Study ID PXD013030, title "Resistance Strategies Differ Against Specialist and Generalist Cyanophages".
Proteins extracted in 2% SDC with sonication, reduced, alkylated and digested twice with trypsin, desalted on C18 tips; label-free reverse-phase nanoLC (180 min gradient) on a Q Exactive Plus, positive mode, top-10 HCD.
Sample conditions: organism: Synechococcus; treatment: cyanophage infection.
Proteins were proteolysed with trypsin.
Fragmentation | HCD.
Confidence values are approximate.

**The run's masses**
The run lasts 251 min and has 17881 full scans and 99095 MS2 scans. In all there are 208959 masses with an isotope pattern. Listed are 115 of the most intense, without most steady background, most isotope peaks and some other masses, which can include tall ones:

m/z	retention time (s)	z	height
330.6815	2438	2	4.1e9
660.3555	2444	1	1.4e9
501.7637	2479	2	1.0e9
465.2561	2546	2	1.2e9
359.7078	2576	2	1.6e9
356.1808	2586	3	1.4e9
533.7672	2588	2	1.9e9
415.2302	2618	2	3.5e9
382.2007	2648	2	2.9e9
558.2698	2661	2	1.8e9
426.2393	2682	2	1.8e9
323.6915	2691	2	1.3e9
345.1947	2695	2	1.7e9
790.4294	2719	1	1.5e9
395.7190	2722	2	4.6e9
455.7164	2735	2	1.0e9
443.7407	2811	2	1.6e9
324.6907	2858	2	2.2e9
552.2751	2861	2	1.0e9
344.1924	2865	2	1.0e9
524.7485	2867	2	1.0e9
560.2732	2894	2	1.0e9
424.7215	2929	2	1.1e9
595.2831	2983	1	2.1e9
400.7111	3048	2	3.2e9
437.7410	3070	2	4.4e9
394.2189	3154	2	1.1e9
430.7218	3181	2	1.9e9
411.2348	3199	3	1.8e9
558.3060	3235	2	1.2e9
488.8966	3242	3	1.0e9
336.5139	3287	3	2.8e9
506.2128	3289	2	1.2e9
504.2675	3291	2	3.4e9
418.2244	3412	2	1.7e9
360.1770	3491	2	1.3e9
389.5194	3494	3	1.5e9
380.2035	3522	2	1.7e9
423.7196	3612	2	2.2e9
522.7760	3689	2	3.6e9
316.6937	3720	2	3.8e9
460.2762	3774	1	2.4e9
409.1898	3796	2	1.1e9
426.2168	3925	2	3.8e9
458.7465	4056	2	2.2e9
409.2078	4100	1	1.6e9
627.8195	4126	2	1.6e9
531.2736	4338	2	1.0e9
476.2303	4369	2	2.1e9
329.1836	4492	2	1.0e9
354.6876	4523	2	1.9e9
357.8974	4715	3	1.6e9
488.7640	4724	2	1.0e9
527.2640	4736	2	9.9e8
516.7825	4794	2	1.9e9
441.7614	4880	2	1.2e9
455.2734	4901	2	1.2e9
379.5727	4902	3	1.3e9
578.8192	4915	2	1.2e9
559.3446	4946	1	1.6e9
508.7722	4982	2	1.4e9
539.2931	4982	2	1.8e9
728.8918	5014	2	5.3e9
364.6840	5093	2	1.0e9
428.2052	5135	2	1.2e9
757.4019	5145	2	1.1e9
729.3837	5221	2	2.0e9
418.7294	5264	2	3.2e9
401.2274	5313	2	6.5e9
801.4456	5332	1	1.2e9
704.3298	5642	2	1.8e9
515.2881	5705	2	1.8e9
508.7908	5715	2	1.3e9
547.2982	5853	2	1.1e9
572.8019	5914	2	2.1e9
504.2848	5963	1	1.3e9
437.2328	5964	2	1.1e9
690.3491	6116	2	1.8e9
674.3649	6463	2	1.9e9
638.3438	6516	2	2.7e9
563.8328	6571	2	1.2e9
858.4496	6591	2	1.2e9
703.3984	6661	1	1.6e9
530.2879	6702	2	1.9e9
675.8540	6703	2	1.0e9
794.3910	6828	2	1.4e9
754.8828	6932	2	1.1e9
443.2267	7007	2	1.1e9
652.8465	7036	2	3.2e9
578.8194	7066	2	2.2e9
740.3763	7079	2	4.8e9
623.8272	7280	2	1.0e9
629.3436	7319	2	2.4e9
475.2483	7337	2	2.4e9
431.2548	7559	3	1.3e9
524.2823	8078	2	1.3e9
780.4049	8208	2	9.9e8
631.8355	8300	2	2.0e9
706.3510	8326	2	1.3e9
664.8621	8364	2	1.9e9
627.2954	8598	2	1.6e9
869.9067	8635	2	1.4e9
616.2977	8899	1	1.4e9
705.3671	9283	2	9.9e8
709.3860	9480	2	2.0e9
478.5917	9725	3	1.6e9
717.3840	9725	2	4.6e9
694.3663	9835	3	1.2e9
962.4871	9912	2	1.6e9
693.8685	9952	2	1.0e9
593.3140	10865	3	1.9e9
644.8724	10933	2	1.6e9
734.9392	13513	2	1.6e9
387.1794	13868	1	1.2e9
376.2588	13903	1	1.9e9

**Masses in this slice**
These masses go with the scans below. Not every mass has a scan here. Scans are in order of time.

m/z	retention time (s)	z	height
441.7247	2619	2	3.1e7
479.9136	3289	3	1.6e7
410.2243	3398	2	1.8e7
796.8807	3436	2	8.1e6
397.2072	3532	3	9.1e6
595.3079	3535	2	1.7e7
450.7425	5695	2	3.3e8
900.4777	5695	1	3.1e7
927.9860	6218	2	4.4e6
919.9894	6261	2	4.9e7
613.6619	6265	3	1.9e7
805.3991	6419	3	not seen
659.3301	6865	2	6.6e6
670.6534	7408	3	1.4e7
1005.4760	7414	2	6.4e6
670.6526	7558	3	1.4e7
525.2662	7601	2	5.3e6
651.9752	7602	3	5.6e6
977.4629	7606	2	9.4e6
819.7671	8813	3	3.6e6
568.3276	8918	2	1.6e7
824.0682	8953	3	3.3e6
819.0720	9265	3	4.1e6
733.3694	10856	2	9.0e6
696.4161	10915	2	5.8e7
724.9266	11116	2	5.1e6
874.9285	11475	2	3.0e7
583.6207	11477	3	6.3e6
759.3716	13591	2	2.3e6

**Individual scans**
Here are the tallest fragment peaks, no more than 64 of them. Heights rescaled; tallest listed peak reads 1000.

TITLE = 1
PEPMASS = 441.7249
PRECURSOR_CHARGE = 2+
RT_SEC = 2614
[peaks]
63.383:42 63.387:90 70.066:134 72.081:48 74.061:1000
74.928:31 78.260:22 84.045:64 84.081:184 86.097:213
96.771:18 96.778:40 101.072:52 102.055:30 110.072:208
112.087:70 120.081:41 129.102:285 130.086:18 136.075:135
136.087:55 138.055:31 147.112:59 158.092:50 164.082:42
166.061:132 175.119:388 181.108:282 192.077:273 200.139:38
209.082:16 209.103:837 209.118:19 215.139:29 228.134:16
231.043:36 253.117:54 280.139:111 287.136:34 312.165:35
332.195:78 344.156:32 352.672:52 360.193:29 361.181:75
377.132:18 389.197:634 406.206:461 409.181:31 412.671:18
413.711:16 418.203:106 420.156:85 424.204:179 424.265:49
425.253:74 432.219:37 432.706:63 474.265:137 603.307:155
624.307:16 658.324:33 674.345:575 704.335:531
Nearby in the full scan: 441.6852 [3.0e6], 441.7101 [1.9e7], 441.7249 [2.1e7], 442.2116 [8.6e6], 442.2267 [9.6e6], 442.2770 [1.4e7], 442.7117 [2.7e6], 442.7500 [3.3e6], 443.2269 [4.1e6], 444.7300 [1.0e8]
Leading candidate: AHAELGER (99%)
Peaks accounted for:
mz,ion
84.045,immonium E-H2O
86.097,immonium L/I
102.055,immonium E
110.072,immonium H
112.087,immonium R-NH3
158.092,y1-NH3
175.119,y1
181.108,a2
209.103,b2
280.139,b3
287.136,y2-NH3
344.156,y3-NH3
361.181,y3
406.206,y7^2+
409.181,b4
474.265,y4
603.307,y5
674.345,y6

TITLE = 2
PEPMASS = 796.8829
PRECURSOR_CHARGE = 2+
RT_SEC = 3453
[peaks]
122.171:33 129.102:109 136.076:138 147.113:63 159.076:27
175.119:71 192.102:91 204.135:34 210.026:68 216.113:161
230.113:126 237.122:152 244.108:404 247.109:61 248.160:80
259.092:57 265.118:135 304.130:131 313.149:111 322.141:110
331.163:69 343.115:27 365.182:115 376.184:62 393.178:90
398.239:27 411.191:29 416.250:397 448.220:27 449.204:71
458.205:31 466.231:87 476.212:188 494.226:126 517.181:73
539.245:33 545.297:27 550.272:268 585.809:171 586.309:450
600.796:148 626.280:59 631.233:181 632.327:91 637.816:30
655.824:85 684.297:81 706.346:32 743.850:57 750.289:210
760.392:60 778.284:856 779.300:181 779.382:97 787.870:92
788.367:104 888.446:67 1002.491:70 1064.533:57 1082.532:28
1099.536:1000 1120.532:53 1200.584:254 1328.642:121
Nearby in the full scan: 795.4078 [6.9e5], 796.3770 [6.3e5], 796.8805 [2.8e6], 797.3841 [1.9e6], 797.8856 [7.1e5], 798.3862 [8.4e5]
Leading candidate: YTGATPNQQSEPATK (99%)
Peaks accounted for:
mz,ion
129.102,y1-H2O
136.076,immonium Y
147.113,y1
159.076,internal TG
230.113,internal TGA
237.122,a2
247.109,b2-H2O
248.160,y2
265.118,b2
304.130,b3-H2O
313.149,internal TPN
322.141,b3
331.163,internal TGAT
365.182,a4
393.178,b4
398.239,y4-H2O
416.250,y4
466.231,a5
476.212,b5-H2O
494.226,b5
545.297,y5
550.272,y10^2+
600.796,y11^2+
632.327,y6
655.824,y13-H2O^2+
684.297,internal PNQQSE
706.346,y14-H2O^2+
787.870,parent-H2O^2+
788.367,parent-NH3^2+
888.446,y8
1002.491,y9
1099.536,y10
1200.584,y11
1328.642,y13

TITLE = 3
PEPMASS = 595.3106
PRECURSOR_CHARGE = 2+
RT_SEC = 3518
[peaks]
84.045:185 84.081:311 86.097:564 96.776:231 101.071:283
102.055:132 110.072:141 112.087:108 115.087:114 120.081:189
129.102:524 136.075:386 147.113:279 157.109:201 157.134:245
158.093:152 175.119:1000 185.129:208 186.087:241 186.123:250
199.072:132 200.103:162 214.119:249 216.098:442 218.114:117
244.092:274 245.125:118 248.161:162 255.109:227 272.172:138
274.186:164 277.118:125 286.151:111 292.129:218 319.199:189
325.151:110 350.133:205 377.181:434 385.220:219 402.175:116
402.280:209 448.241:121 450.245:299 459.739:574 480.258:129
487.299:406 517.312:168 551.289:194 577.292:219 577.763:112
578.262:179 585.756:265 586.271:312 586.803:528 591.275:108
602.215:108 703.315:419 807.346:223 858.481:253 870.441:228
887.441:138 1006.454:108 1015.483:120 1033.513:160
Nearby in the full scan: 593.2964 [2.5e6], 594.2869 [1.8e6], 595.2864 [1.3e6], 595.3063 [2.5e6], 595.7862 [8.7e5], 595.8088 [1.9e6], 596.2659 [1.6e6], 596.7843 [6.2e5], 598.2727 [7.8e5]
Leading candidate: RYPGNDAIQR (99%)
Peaks accounted for:
mz,ion
84.045,immonium Q-NH3
86.097,immonium L/I
101.071,immonium Q
112.087,immonium R-NH3
136.075,immonium Y
157.109,y1-H2O
158.093,y1-NH3
175.119,y1
286.151,y2-NH3
487.299,y4
703.315,b6
870.441,y8
887.441,b8
1033.513,y9

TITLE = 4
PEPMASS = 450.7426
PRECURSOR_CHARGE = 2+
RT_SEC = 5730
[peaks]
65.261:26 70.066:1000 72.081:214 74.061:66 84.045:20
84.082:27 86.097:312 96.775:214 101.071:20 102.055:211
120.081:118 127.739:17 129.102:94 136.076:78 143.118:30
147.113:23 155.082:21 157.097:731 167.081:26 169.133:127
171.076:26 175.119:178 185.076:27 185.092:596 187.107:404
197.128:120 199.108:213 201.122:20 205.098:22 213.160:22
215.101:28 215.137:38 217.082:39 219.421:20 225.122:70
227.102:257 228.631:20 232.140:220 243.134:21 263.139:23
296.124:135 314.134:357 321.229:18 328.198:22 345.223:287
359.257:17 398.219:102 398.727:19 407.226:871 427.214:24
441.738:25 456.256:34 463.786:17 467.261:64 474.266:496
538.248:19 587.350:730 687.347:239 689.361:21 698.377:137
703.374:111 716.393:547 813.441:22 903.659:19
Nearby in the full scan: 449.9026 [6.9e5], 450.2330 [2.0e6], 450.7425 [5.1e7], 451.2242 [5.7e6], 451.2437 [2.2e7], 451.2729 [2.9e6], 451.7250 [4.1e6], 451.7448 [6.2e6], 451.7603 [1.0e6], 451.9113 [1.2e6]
Leading candidate: SPELEIGR (99%)
Peaks accounted for:
mz,ion
70.066,immonium P
84.045,immonium E-H2O
86.097,immonium L/I
102.055,immonium E
157.097,a2
167.081,b2-H2O
175.119,y1
185.092,b2
199.108,internal PE-CO
215.137,internal EL-CO
225.122,internal EL-H2O
227.102,internal PE
228.631,y4-H2O^2+
232.140,y2
243.134,internal EL
296.124,b3-H2O
314.134,b3
328.198,y3-NH3
345.223,y3
398.219,y7-H2O^2+
407.226,y7^2+
427.214,b4
441.738,parent-H2O^2+
456.256,y4-H2O
474.266,y4
538.248,b5-H2O
587.350,y5
698.377,y6-H2O
716.393,y6
813.441,y7

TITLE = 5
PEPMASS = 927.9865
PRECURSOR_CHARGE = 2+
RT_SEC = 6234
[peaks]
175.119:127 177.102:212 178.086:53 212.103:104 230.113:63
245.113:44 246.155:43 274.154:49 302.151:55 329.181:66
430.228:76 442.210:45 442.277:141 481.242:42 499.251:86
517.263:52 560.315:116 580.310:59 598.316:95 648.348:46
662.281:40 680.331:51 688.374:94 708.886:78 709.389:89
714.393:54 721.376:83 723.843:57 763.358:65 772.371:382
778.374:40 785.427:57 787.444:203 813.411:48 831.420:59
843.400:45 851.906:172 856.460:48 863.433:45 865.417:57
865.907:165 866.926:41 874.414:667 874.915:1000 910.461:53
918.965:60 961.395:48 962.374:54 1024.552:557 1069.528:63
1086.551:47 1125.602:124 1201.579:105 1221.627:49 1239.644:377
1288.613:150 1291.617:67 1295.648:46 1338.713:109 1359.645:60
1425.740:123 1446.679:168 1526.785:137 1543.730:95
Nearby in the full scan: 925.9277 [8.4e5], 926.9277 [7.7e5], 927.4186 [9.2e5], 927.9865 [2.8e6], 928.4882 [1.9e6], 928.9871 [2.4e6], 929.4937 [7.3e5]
Leading candidate: no confident match

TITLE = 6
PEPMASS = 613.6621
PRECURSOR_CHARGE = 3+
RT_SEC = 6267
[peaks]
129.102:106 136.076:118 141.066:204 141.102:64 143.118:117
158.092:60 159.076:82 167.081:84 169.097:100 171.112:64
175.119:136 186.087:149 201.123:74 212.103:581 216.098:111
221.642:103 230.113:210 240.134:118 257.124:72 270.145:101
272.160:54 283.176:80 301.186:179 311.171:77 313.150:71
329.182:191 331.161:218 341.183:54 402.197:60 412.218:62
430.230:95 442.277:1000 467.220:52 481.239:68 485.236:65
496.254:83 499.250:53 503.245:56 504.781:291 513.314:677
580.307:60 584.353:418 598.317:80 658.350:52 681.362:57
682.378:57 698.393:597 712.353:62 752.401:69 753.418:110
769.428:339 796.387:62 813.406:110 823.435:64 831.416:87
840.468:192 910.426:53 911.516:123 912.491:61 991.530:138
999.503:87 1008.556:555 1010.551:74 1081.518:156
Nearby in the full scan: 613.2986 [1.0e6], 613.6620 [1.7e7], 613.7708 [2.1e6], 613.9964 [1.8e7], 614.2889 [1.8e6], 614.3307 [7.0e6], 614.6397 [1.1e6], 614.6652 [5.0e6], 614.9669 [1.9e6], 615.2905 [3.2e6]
Leading candidate: GTAVTSVNTPAAANAAPVAR (99%)
Peaks accounted for:
mz,ion
141.066,b2-H2O
141.102,internal PA-CO
143.118,internal AV-CO
158.092,y1-NH3
159.076,b2
169.097,internal PA
171.112,internal AV
175.119,y1
186.087,internal AN
201.123,internal VT
212.103,b3-H2O
216.098,internal NT
221.642,y4^2+
230.113,b3
240.134,internal PAA
257.124,internal AAN
270.145,internal TPA
272.160,internal TAV
301.186,a4
311.171,b4-H2O
313.150,internal NTP
329.182,b4
341.183,y7-NH3^2+
402.197,internal TSVN
412.218,b5-H2O
430.230,b5
442.277,y4
496.254,internal PAAANA
499.250,b6-H2O
504.781,y11^2+
513.314,y5
584.353,y6
598.317,b7-H2O
681.362,y7-NH3
698.393,y7
752.401,y8-NH3
769.428,y8
813.406,b9-H2O
823.435,y9-NH3
831.416,b9
840.468,y9
991.530,y11-NH3
999.503,b11
1008.556,y11

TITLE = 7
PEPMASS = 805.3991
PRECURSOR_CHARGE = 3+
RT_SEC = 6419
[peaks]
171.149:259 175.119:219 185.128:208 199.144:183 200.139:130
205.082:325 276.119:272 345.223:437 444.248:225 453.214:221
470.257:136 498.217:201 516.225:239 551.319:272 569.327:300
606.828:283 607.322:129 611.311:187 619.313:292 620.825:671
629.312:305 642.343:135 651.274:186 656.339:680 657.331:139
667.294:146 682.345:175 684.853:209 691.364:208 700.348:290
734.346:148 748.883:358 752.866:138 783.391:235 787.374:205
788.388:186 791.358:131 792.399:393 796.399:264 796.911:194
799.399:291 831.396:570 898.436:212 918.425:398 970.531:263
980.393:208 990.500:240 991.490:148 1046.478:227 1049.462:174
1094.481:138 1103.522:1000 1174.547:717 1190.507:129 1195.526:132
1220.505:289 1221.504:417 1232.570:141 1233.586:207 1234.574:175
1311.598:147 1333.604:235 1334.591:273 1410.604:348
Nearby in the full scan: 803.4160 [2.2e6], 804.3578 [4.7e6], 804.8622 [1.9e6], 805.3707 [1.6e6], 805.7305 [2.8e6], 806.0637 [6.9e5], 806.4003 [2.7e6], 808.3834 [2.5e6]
Leading candidate: SQRFETLQLHAGQSPDSATNAR (90%)
Peaks accounted for:
mz,ion
175.119,y1
619.313,y6
620.825,b10^2+
656.339,b11^2+
684.853,b12^2+
734.346,y7
748.883,b13^2+
783.391,b14-H2O^2+
792.399,b14^2+
799.399,parent-H2O^3+
831.396,y8
898.436,b16^2+
918.425,y9
990.500,b8
1046.478,y10
1103.522,y11
1174.547,y12
1311.598,y13

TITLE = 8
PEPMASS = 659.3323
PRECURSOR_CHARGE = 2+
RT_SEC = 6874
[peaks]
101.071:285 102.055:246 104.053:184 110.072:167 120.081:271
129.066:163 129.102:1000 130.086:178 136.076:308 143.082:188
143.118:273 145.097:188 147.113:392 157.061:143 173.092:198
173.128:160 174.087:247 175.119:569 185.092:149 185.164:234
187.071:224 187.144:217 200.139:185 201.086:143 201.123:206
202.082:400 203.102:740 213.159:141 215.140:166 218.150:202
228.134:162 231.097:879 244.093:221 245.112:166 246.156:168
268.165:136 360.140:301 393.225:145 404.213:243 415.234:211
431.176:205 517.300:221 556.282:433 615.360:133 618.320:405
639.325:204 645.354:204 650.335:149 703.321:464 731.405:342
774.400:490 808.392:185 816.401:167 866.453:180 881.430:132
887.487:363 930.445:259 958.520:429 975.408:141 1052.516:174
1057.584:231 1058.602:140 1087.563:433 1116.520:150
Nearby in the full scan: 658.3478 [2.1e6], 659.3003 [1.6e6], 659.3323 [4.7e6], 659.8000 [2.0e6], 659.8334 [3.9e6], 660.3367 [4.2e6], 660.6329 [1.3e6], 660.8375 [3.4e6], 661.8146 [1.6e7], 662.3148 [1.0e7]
Leading candidate: TEEALEQLGEAK (99%)
Peaks accounted for:
mz,ion
101.071,immonium Q
102.055,immonium E
129.102,y1-H2O
130.086,y1-NH3
147.113,y1
200.139,y2-H2O
201.123,y2-NH3
203.102,a2
218.150,y2
231.097,b2
360.140,b3
404.213,y4
431.176,b4
517.300,y5
645.354,y6
774.400,y7
887.487,y8
958.520,y9
1087.563,y10

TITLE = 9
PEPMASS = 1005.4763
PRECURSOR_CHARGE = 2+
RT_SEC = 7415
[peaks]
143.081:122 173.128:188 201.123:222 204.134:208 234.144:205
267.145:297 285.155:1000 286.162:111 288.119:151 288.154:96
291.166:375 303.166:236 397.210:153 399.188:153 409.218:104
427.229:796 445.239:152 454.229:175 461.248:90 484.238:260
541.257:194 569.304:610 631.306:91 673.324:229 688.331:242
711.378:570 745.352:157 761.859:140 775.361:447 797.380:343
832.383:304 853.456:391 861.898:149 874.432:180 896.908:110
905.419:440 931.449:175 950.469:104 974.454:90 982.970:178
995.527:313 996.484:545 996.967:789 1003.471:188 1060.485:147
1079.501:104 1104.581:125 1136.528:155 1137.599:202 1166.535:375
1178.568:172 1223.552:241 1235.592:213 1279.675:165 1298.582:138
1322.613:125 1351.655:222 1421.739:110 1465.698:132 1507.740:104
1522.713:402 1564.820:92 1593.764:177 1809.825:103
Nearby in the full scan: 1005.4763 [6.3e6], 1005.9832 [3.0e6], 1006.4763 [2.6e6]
Leading candidate: SLSEAGNKYEVSGFSYSK[Carbamidomethyl] (45%); else SLSEAGNK[Carbamidomethyl]YEVSGFSYSK (20%); else SLSEAGNKYE[Carbamidomethyl]VSGFSYSK (5%)
These differ only in where the modification sits.
Peaks accounted for, assuming the first:
mz,ion
173.128,a2
201.123,b2
204.134,y1
288.119,internal SEA
288.154,b3
291.166,y2
399.188,b4-H2O
454.229,y3
541.257,y4
688.331,y5
745.352,y6
761.859,y13^2+
797.380,y14^2+
832.383,y7
861.898,y15^2+
896.908,y16-NH3^2+
905.419,y16^2+
931.449,y8
950.469,b9
996.484,parent-H2O^2+
996.967,parent-NH3^2+
1060.485,y9
1079.501,b10
1178.568,b11
1223.552,y10
1322.613,b13
1351.655,y11
1465.698,y12
1522.713,y13
1593.764,y14
1809.825,y16

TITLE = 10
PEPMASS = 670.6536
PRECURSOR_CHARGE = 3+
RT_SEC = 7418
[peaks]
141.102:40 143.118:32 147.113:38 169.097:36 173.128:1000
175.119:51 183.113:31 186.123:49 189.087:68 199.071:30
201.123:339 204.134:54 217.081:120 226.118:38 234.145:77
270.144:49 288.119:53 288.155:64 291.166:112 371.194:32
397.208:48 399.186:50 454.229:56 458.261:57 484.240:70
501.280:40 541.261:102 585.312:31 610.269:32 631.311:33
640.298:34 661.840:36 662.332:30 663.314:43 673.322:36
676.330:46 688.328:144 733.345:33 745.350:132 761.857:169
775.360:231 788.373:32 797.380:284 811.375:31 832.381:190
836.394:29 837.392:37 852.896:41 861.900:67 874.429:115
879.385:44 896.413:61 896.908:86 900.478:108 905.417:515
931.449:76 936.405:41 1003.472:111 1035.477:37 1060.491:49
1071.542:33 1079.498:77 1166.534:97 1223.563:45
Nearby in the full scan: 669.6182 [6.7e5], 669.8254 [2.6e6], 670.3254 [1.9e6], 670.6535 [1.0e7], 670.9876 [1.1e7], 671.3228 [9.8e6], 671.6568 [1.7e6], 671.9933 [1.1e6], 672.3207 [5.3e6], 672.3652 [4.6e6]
Leading candidate: SLSEAGNKYEVSGFSYSK[Carbamidomethyl] (65%); else SLSEAGNK[Carbamidomethyl]YEVSGFSYSK (5%)
These differ only in where the modification sits.
Peaks accounted for, assuming the first:
mz,ion
173.128,a2
183.113,b2-H2O
186.123,y1-H2O
189.087,internal SE-CO
199.071,internal SE-H2O
201.123,b2
204.134,y1
217.081,internal SE
270.144,b3-H2O
288.119,internal SEA
288.155,b3
291.166,y2
399.186,b4-H2O
454.229,y3
541.261,y4
676.330,y11^2+
688.328,y5
733.345,y12^2+
745.350,y6
761.857,y13^2+
788.373,y14-H2O^2+
797.380,y14^2+
832.381,y7
852.896,y15-H2O^2+
861.900,y15^2+
896.413,y16-H2O^2+
896.908,y16-NH3^2+
905.417,y16^2+
931.449,y8
1060.491,y9
1079.498,b10
1223.563,y10

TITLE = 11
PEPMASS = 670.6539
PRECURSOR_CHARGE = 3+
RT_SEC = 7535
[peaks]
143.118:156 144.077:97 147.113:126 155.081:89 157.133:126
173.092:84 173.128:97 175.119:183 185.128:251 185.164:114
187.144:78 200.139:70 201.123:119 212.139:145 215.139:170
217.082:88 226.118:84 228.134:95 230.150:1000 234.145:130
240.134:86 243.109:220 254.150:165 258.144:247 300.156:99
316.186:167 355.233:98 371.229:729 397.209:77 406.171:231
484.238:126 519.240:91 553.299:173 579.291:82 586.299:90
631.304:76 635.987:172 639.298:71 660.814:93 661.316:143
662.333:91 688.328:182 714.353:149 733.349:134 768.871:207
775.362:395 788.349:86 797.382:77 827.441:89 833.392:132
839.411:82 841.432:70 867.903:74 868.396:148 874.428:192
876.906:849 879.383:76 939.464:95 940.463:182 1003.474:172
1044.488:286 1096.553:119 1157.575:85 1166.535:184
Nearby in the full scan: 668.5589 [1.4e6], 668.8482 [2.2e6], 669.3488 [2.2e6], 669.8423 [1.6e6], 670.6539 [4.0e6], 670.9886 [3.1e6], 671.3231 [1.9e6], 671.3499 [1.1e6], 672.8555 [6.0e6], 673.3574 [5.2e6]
Leading candidate: [Carbamidomethyl]-SLSEAGNKYEVSGFSYSK (70%)
Peaks accounted for:
mz,ion
147.113,y1
173.128,internal LS-CO
201.123,internal LS
217.082,internal SE
230.150,a2
234.145,y2
240.134,b2-H2O
243.109,internal AGN
258.144,b2
397.209,y3
484.238,y4
631.304,y5
639.298,y11-NH3^2+
688.328,y6
733.349,y13^2+
768.871,y14^2+
775.362,y7
833.392,y15^2+
867.903,y16-H2O^2+
868.396,y16-NH3^2+
874.428,y8
876.906,y16^2+
1003.474,y9
1166.535,y10

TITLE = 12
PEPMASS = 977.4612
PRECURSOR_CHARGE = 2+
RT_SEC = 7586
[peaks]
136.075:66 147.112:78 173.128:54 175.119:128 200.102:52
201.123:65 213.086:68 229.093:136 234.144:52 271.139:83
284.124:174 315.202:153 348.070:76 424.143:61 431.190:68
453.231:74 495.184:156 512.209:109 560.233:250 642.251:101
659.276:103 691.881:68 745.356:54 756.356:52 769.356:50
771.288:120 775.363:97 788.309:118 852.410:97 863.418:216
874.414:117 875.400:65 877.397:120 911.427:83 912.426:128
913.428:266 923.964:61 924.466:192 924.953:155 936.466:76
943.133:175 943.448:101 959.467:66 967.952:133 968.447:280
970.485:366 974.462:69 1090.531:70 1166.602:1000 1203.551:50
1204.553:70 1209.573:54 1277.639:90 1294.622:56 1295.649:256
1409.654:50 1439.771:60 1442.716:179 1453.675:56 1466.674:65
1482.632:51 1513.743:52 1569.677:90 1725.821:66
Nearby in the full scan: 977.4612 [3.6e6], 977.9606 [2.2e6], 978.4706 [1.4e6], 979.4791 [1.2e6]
Leading candidate: SLSEAGN[Deamidated]KYEVSGFSYSK (95%)
Peaks accounted for:
mz,ion
136.075,immonium Y
147.112,y1
173.128,a2
201.123,b2
234.144,y2
769.356,y14^2+
775.363,y7
877.397,y16^2+
968.447,parent-H2O^2+
1294.622,y11
1409.654,y12
1466.674,y13

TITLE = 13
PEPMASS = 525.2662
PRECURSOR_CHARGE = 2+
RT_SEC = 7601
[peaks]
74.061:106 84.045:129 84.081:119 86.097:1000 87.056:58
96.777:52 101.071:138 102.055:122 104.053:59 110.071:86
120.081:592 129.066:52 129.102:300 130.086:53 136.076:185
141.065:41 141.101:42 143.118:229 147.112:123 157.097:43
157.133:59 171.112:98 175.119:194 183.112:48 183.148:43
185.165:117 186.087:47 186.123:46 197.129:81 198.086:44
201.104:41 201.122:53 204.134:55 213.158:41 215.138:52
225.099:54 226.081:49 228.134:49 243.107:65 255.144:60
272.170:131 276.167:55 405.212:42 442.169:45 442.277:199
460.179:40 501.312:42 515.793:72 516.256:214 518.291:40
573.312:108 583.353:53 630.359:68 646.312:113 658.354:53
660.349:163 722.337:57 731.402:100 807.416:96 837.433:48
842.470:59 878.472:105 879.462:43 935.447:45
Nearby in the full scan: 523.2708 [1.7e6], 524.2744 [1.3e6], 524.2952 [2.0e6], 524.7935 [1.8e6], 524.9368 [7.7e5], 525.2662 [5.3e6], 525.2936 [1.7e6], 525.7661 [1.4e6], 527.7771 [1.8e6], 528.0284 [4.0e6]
Leading candidate: QNFSMGLPR (99%)
Peaks accounted for:
mz,ion
84.045,immonium Q-NH3
86.097,immonium L/I
87.056,immonium N
101.071,a1
104.053,immonium M
120.081,immonium F
143.118,internal GL-CO
171.112,internal GL
175.119,y1
225.099,b2-H2O
226.081,b2-NH3
243.107,b2
255.144,y2-NH3
272.170,y2
442.277,y4
460.179,b4-NH3
516.256,parent-H2O^2+
573.312,y5
660.349,y6
807.416,y7

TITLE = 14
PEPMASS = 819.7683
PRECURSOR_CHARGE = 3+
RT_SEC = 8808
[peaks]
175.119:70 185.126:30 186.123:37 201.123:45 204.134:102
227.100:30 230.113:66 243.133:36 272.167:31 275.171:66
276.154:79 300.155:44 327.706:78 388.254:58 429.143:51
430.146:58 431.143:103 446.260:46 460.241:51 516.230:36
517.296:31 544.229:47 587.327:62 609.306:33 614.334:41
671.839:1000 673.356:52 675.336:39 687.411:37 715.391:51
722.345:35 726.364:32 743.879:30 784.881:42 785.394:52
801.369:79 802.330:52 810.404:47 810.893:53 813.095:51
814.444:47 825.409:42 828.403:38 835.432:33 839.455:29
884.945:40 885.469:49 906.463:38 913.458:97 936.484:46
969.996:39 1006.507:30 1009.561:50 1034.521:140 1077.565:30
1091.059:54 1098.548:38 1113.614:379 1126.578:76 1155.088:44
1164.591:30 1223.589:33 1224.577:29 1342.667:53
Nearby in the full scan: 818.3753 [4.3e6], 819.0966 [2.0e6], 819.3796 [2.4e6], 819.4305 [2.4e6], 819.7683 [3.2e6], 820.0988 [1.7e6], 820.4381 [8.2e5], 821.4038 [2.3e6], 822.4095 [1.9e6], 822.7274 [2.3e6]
Leading candidate: RLIRDEASGSAADPESIGIELAGK isolated at M+2 (99%)
Peaks accounted for:
mz,ion
186.123,y2-H2O
201.123,internal SI
204.134,y2
230.113,internal SAA
243.133,internal IE
275.171,y3
300.155,internal GIE
327.706,b5^2+
388.254,y4
517.296,y5
671.839,b13^2+
784.881,b15^2+
813.095,parent-H2O^3+
828.403,b16^2+
884.945,b17^2+
913.458,b18^2+
969.996,b19^2+
1034.521,b20^2+
1091.059,b21^2+
1113.614,y11
1126.578,b22^2+
1155.088,b23^2+
1342.667,b13

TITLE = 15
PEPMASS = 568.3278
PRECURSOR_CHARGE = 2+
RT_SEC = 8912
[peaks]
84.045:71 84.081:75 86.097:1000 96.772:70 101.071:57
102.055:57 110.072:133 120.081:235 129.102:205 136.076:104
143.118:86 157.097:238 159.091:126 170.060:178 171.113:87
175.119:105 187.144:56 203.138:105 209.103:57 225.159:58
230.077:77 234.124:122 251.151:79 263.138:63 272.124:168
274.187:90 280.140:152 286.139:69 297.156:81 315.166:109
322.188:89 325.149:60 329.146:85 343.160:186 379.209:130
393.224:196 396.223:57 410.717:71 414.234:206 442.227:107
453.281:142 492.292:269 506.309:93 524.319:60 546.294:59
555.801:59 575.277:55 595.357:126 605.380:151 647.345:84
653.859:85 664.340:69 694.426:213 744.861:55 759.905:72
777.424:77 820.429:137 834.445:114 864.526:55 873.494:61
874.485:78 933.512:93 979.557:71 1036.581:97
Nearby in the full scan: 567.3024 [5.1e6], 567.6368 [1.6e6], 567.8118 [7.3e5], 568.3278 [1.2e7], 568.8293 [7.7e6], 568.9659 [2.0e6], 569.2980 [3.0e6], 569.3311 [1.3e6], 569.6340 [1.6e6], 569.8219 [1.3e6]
Leading candidate: VGDGLVAAHIIA (99%)
Peaks accounted for:
mz,ion
86.097,immonium L/I
110.072,immonium H
129.102,a2
143.118,internal GL-CO
157.097,b2
171.113,internal GL
203.138,y2
209.103,internal AH
230.077,internal GDG
251.151,internal HI
272.124,b3
280.140,internal AAH
286.139,internal DGL
322.188,internal AHI
329.146,b4
343.160,internal GDGL
379.209,internal VAAH
393.224,internal AAHI
410.717,b9^2+
414.234,a5
442.227,b5
453.281,y4
524.319,y5
595.357,y6
694.426,y7
820.429,b9
864.526,y9
933.512,b10
979.557,y10
1036.581,y11

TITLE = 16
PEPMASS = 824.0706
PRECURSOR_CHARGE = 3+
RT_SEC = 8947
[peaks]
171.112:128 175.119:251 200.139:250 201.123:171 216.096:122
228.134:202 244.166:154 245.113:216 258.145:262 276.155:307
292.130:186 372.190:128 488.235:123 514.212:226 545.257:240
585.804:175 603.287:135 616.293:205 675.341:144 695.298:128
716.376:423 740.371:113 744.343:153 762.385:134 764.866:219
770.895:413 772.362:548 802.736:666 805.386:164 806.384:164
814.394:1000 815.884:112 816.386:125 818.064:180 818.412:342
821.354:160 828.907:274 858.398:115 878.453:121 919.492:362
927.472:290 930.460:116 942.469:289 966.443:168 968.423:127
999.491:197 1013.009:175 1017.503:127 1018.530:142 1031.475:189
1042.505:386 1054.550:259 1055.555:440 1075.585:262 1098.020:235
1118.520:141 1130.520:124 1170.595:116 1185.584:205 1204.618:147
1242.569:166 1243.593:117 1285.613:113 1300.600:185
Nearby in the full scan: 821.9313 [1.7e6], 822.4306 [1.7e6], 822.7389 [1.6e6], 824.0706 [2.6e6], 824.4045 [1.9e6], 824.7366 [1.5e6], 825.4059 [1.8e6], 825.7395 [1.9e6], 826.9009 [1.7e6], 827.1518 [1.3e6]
Leading candidate: M[Oxidation]LRGELPEGWDKDLPTAGPDEK (99%)
Peaks accounted for:
mz,ion
258.145,y2-H2O
276.155,y2
488.235,y4
545.257,y5
585.804,y11^2+
603.287,b5
616.293,y6
716.376,b6
764.866,y14^2+
772.362,b13^2+
802.736,parent-CH4SO^3+
814.394,y8
818.064,parent-H2O^3+
828.907,b14^2+
927.472,y9
942.469,b8
999.491,b9
1042.505,y10
1098.020,b20^2+
1170.595,y11
1285.613,y12
1300.600,b11

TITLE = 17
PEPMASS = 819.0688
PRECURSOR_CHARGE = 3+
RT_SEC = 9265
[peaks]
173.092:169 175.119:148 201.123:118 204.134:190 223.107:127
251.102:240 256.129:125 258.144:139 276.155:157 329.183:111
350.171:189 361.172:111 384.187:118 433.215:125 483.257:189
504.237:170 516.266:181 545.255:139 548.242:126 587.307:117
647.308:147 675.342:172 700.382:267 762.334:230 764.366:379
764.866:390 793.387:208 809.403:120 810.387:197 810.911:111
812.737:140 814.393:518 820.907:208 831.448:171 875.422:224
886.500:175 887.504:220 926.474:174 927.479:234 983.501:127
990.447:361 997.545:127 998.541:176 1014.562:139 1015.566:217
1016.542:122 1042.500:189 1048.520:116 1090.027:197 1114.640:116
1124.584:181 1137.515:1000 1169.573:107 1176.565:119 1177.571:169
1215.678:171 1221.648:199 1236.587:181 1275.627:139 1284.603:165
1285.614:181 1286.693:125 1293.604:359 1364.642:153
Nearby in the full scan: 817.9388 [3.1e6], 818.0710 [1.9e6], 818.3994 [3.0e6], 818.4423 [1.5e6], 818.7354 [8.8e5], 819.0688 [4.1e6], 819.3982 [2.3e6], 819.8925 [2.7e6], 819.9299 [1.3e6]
Leading candidate: MLRGELPEGWDKDLPTAGPDEK isolated at M+1 (99%)
Peaks accounted for:
mz,ion
201.123,b3^2+
258.144,y2-H2O
276.155,y2
350.171,y7-H2O^2+
545.255,y5
700.382,b6
764.366,b13^2+
764.866,y14^2+
812.737,parent-H2O^3+
814.393,y8
820.907,b14^2+
926.474,b8
927.479,y9
983.501,b9
1042.500,y10
1090.027,b20^2+
1169.573,b10
1284.603,b11
1285.614,y12

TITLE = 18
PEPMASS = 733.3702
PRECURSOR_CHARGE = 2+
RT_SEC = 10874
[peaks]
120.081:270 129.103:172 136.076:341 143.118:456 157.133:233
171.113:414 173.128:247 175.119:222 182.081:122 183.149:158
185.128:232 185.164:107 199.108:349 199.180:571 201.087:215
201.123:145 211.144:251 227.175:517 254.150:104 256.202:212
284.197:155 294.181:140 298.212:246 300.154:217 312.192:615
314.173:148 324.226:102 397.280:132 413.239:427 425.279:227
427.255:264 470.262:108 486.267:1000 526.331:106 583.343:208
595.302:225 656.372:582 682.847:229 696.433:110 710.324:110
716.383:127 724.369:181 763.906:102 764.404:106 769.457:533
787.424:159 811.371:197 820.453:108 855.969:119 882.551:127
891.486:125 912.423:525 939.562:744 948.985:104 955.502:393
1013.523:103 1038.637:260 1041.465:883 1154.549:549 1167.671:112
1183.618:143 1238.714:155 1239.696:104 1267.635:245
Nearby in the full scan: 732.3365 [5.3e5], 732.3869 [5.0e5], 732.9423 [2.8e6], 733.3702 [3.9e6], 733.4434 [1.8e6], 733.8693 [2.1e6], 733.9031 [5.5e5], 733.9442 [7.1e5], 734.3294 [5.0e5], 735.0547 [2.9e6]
Leading candidate: TPLLETTDLFC[Carbamidomethyl]R (99%)
Peaks accounted for:
mz,ion
120.081,immonium F
171.113,a2
175.119,y1
199.108,b2
284.197,a3
294.181,b3-H2O
312.192,b3
324.226,internal PLL
397.280,a4
425.279,b4
595.302,y4
682.847,y11^2+
710.324,y5
724.369,parent-H2O^2+
811.371,y6
912.423,y7
1041.465,y8
1154.549,y9
1267.635,y10
Another precursor seems to contribute: LLAEVGIIGLPNAGK/2 at m/z 732.94, with b2 227.175, b3 298.212, b4 427.255, y5 486.267, b6 583.343, y7 656.372, b7 696.433, y8 769.457, y10 939.562, y12 1167.671, y13 1238.714

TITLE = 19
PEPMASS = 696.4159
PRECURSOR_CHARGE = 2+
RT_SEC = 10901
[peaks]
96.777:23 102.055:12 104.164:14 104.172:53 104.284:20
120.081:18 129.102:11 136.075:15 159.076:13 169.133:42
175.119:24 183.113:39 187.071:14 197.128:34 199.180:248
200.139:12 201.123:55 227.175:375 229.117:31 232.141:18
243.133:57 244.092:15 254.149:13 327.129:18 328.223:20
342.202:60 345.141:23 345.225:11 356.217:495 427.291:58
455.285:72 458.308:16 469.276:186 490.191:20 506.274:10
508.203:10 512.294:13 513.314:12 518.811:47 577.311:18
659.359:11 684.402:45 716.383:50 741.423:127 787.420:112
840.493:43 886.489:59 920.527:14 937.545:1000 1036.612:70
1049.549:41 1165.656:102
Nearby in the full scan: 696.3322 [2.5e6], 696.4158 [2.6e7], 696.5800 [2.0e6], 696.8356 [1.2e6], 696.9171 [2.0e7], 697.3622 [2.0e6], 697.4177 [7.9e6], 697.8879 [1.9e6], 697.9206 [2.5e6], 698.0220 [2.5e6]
Leading candidate: ILEVPVGPELIGR (99%)
Peaks accounted for:
mz,ion
102.055,immonium E
169.133,internal VP-CO
175.119,y1
197.128,internal VP
199.180,a2
201.123,internal EV-CO
227.175,b2
229.117,internal EV
232.141,y2
243.133,internal LE
254.149,internal PVG
328.223,a3
342.202,internal LEV
345.225,y3
356.217,b3
427.291,a4
455.285,b4
458.308,y4
469.276,y9^2+
518.811,y10^2+
684.402,y6
741.423,y7
840.493,y8
920.527,y9-NH3
937.545,y9
1036.612,y10
1165.656,y11

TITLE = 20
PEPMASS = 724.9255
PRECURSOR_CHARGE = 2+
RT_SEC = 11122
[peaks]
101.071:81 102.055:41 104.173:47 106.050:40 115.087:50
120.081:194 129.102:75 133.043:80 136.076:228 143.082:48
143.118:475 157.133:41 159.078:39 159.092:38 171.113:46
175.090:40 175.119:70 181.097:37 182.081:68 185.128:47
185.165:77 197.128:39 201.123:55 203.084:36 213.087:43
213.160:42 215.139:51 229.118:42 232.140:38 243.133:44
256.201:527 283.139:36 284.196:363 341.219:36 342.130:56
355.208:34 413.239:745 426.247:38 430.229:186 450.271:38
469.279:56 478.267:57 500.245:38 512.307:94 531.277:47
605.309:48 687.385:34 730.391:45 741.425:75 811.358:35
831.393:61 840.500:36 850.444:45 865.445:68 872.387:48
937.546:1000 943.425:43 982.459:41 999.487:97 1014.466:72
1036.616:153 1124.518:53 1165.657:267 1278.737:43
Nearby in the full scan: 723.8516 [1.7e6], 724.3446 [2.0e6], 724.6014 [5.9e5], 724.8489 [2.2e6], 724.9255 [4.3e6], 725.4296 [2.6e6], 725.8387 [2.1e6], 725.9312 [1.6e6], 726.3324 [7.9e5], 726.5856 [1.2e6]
Against scan 19, the neutral mass is about 57.02 Da heavier. Shared peaks include that scan's y1, y2, y7, y8, y9, y9^2+, y10 and y11. Shifted by that mass: scan 19's b2 to 284.196, b3 to 413.239, b4 to 512.307.
Leading candidate: [Carbamidomethyl]-ILEVPVGPELIGR (85%)
Peaks accounted for:
mz,ion
102.055,immonium E
143.118,a1
171.113,b1
175.119,y1
197.128,internal VP
201.123,internal EV-CO
215.139,internal LE-CO
229.118,internal EV
232.140,y2
243.133,internal LE
256.201,a2
284.196,b2
413.239,b3
469.279,y9^2+
512.307,b4
741.425,y7
840.500,y8
937.546,y9
1036.616,y10
1165.657,y11
1278.737,y12

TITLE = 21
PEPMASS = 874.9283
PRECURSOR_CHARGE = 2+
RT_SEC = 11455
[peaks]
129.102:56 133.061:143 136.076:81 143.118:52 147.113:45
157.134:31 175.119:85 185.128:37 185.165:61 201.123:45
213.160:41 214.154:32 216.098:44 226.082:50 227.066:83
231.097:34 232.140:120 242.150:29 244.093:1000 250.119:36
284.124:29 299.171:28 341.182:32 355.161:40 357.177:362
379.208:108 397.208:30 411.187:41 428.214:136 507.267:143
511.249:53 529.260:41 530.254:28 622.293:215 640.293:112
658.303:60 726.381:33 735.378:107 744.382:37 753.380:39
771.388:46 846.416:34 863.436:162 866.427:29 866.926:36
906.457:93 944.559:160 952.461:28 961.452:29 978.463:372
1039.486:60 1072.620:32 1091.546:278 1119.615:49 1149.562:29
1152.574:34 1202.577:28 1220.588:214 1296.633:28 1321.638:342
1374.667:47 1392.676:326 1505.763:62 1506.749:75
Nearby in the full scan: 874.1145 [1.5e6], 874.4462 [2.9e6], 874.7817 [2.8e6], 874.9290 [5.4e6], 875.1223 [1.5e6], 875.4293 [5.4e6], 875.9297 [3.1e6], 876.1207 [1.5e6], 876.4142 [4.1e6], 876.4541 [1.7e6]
Leading candidate: DQIATEIDQIDQFGR (99%)
Peaks accounted for:
mz,ion
157.134,internal IA-CO
175.119,y1
185.128,internal IA
214.154,internal QI-CO
216.098,a2
226.082,b2-H2O
227.066,b2-NH3
231.097,internal TE
232.140,y2
242.150,internal QI
244.093,b2
357.177,b3
379.208,y3
411.187,b4-NH3
428.214,b4
507.267,y4
511.249,b5-H2O
529.260,b5
622.293,y5
640.293,b6-H2O
658.303,b6
735.378,y6
744.382,y13-H2O^2+
753.380,y13^2+
771.388,b7
846.416,y7-NH3
863.436,y7
978.463,y8
1091.546,y9
1202.577,y10-H2O
1220.588,y10
1321.638,y11
1374.667,y12-H2O
1392.676,y12
1505.763,y13

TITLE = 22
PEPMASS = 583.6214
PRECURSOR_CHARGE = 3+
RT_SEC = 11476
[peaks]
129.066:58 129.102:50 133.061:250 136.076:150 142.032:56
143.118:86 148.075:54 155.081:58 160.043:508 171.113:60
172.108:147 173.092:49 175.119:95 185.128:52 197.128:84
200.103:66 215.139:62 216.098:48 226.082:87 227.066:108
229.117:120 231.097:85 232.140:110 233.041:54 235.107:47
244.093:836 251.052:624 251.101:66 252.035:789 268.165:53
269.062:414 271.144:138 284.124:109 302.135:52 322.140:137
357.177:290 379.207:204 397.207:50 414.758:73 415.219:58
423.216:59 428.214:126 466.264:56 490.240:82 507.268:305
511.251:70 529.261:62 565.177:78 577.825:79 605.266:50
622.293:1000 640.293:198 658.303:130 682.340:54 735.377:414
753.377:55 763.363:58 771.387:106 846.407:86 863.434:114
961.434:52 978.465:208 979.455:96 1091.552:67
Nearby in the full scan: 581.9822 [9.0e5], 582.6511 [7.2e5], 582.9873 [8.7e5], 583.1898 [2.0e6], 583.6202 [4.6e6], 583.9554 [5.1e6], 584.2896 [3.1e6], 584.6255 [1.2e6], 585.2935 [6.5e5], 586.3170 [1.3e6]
The same neutral mass as scan 21, in a different charge state and at about the same time. Shared peaks include scan 21's y3, y4, y5, y6, y7, y8, y9 and y13^2+.
Leading candidate: DQIATEIDQIDQFGR (99%)
Peaks accounted for:
mz,ion
155.081,internal AT-H2O
173.092,internal AT
175.119,y1
185.128,internal IA
216.098,a2
226.082,b2-H2O
227.066,b2-NH3
229.117,internal ID
231.097,internal TE
232.140,y2
244.093,b2
284.124,internal ATE-H2O
302.135,internal ATE
357.177,b3
379.207,y3
415.219,internal IATE
423.216,y7-H2O^2+
428.214,b4
490.240,y4-NH3
507.268,y4
511.251,b5-H2O
529.261,b5
605.266,y5-NH3
622.293,y5
640.293,b6-H2O
658.303,b6
735.377,y6
753.377,y13^2+
771.387,b7
846.407,y7-NH3
863.434,y7
961.434,y8-NH3
978.465,y8
1091.552,y9

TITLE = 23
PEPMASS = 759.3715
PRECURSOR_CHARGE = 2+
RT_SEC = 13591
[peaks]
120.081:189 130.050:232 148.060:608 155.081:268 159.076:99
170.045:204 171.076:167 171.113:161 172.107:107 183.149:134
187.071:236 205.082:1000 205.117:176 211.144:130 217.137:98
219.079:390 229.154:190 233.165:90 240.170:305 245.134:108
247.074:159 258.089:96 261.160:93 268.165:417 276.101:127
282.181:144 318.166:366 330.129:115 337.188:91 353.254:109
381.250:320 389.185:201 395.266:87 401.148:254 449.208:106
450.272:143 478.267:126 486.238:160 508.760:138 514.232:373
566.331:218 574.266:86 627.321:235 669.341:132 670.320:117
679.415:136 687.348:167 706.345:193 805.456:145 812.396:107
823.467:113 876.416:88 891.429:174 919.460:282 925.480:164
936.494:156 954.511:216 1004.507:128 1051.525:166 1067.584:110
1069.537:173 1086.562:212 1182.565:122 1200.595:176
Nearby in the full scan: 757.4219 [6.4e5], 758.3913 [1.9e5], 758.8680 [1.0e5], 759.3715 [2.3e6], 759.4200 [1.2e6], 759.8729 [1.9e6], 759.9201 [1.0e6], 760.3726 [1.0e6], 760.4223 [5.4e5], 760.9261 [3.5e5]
Leading candidate: DMPGIIGQLGSMLGE (99%)
Peaks accounted for:
mz,ion
130.050,y1-H2O
148.060,y1
155.081,internal PG
171.113,internal GI
187.071,y2-H2O
205.082,y2
217.137,internal ML-CO
219.079,a2
245.134,internal ML
247.074,b2
258.089,internal GSM-H2O
268.165,internal PGI
276.101,internal GSM
318.166,y3
381.250,internal PGII
389.185,internal LGSM
401.148,b4
449.208,y4
486.238,a5
514.232,b5
566.331,internal PGIIGQ
627.321,b6
706.345,y7
812.396,b8
891.429,y9
925.480,b9
1004.507,y10
1051.525,b11-H2O
1069.537,b11
1182.565,b12-H2O

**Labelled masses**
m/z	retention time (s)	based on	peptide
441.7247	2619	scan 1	AHAELGER
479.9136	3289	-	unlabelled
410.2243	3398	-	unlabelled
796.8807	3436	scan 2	YTGATPNQQSEPATK
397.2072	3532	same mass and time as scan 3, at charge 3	RYPGNDAIQR
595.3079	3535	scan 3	RYPGNDAIQR
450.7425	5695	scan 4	SPELEIGR
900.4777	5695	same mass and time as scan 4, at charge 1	SPELEIGR
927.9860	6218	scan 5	unlabelled
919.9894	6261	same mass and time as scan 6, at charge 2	GTAVTSVNTPAAANAAPVAR
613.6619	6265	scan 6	GTAVTSVNTPAAANAAPVAR
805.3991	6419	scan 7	SQRFETLQLHAGQSPDSATNAR
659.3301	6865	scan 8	TEEALEQLGEAK
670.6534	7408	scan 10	SLSEAGNKYEVSGFSYSK[Carbamidomethyl] (uncertain)
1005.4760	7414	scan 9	SLSEAGNKYEVSGFSYSK[Carbamidomethyl] (only a guess)
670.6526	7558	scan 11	[Carbamidomethyl]-SLSEAGNKYEVSGFSYSK (uncertain)
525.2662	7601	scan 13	QNFSMGLPR
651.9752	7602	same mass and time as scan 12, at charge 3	SLSEAGN[Deamidated]KYEVSGFSYSK
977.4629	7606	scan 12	SLSEAGN[Deamidated]KYEVSGFSYSK
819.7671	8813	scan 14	RLIRDEASGSAADPESIGIELAGK isolated at M+2
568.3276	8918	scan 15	VGDGLVAAHIIA
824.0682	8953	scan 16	M[Oxidation]LRGELPEGWDKDLPTAGPDEK
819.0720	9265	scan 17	MLRGELPEGWDKDLPTAGPDEK isolated at M+1
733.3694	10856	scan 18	TPLLETTDLFC[Carbamidomethyl]R
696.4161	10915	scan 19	ILEVPVGPELIGR
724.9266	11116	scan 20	[Carbamidomethyl]-ILEVPVGPELIGR
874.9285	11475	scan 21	DQIATEIDQIDQFGR
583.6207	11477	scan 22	DQIATEIDQIDQFGR
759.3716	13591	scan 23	DMPGIIGQLGSMLGE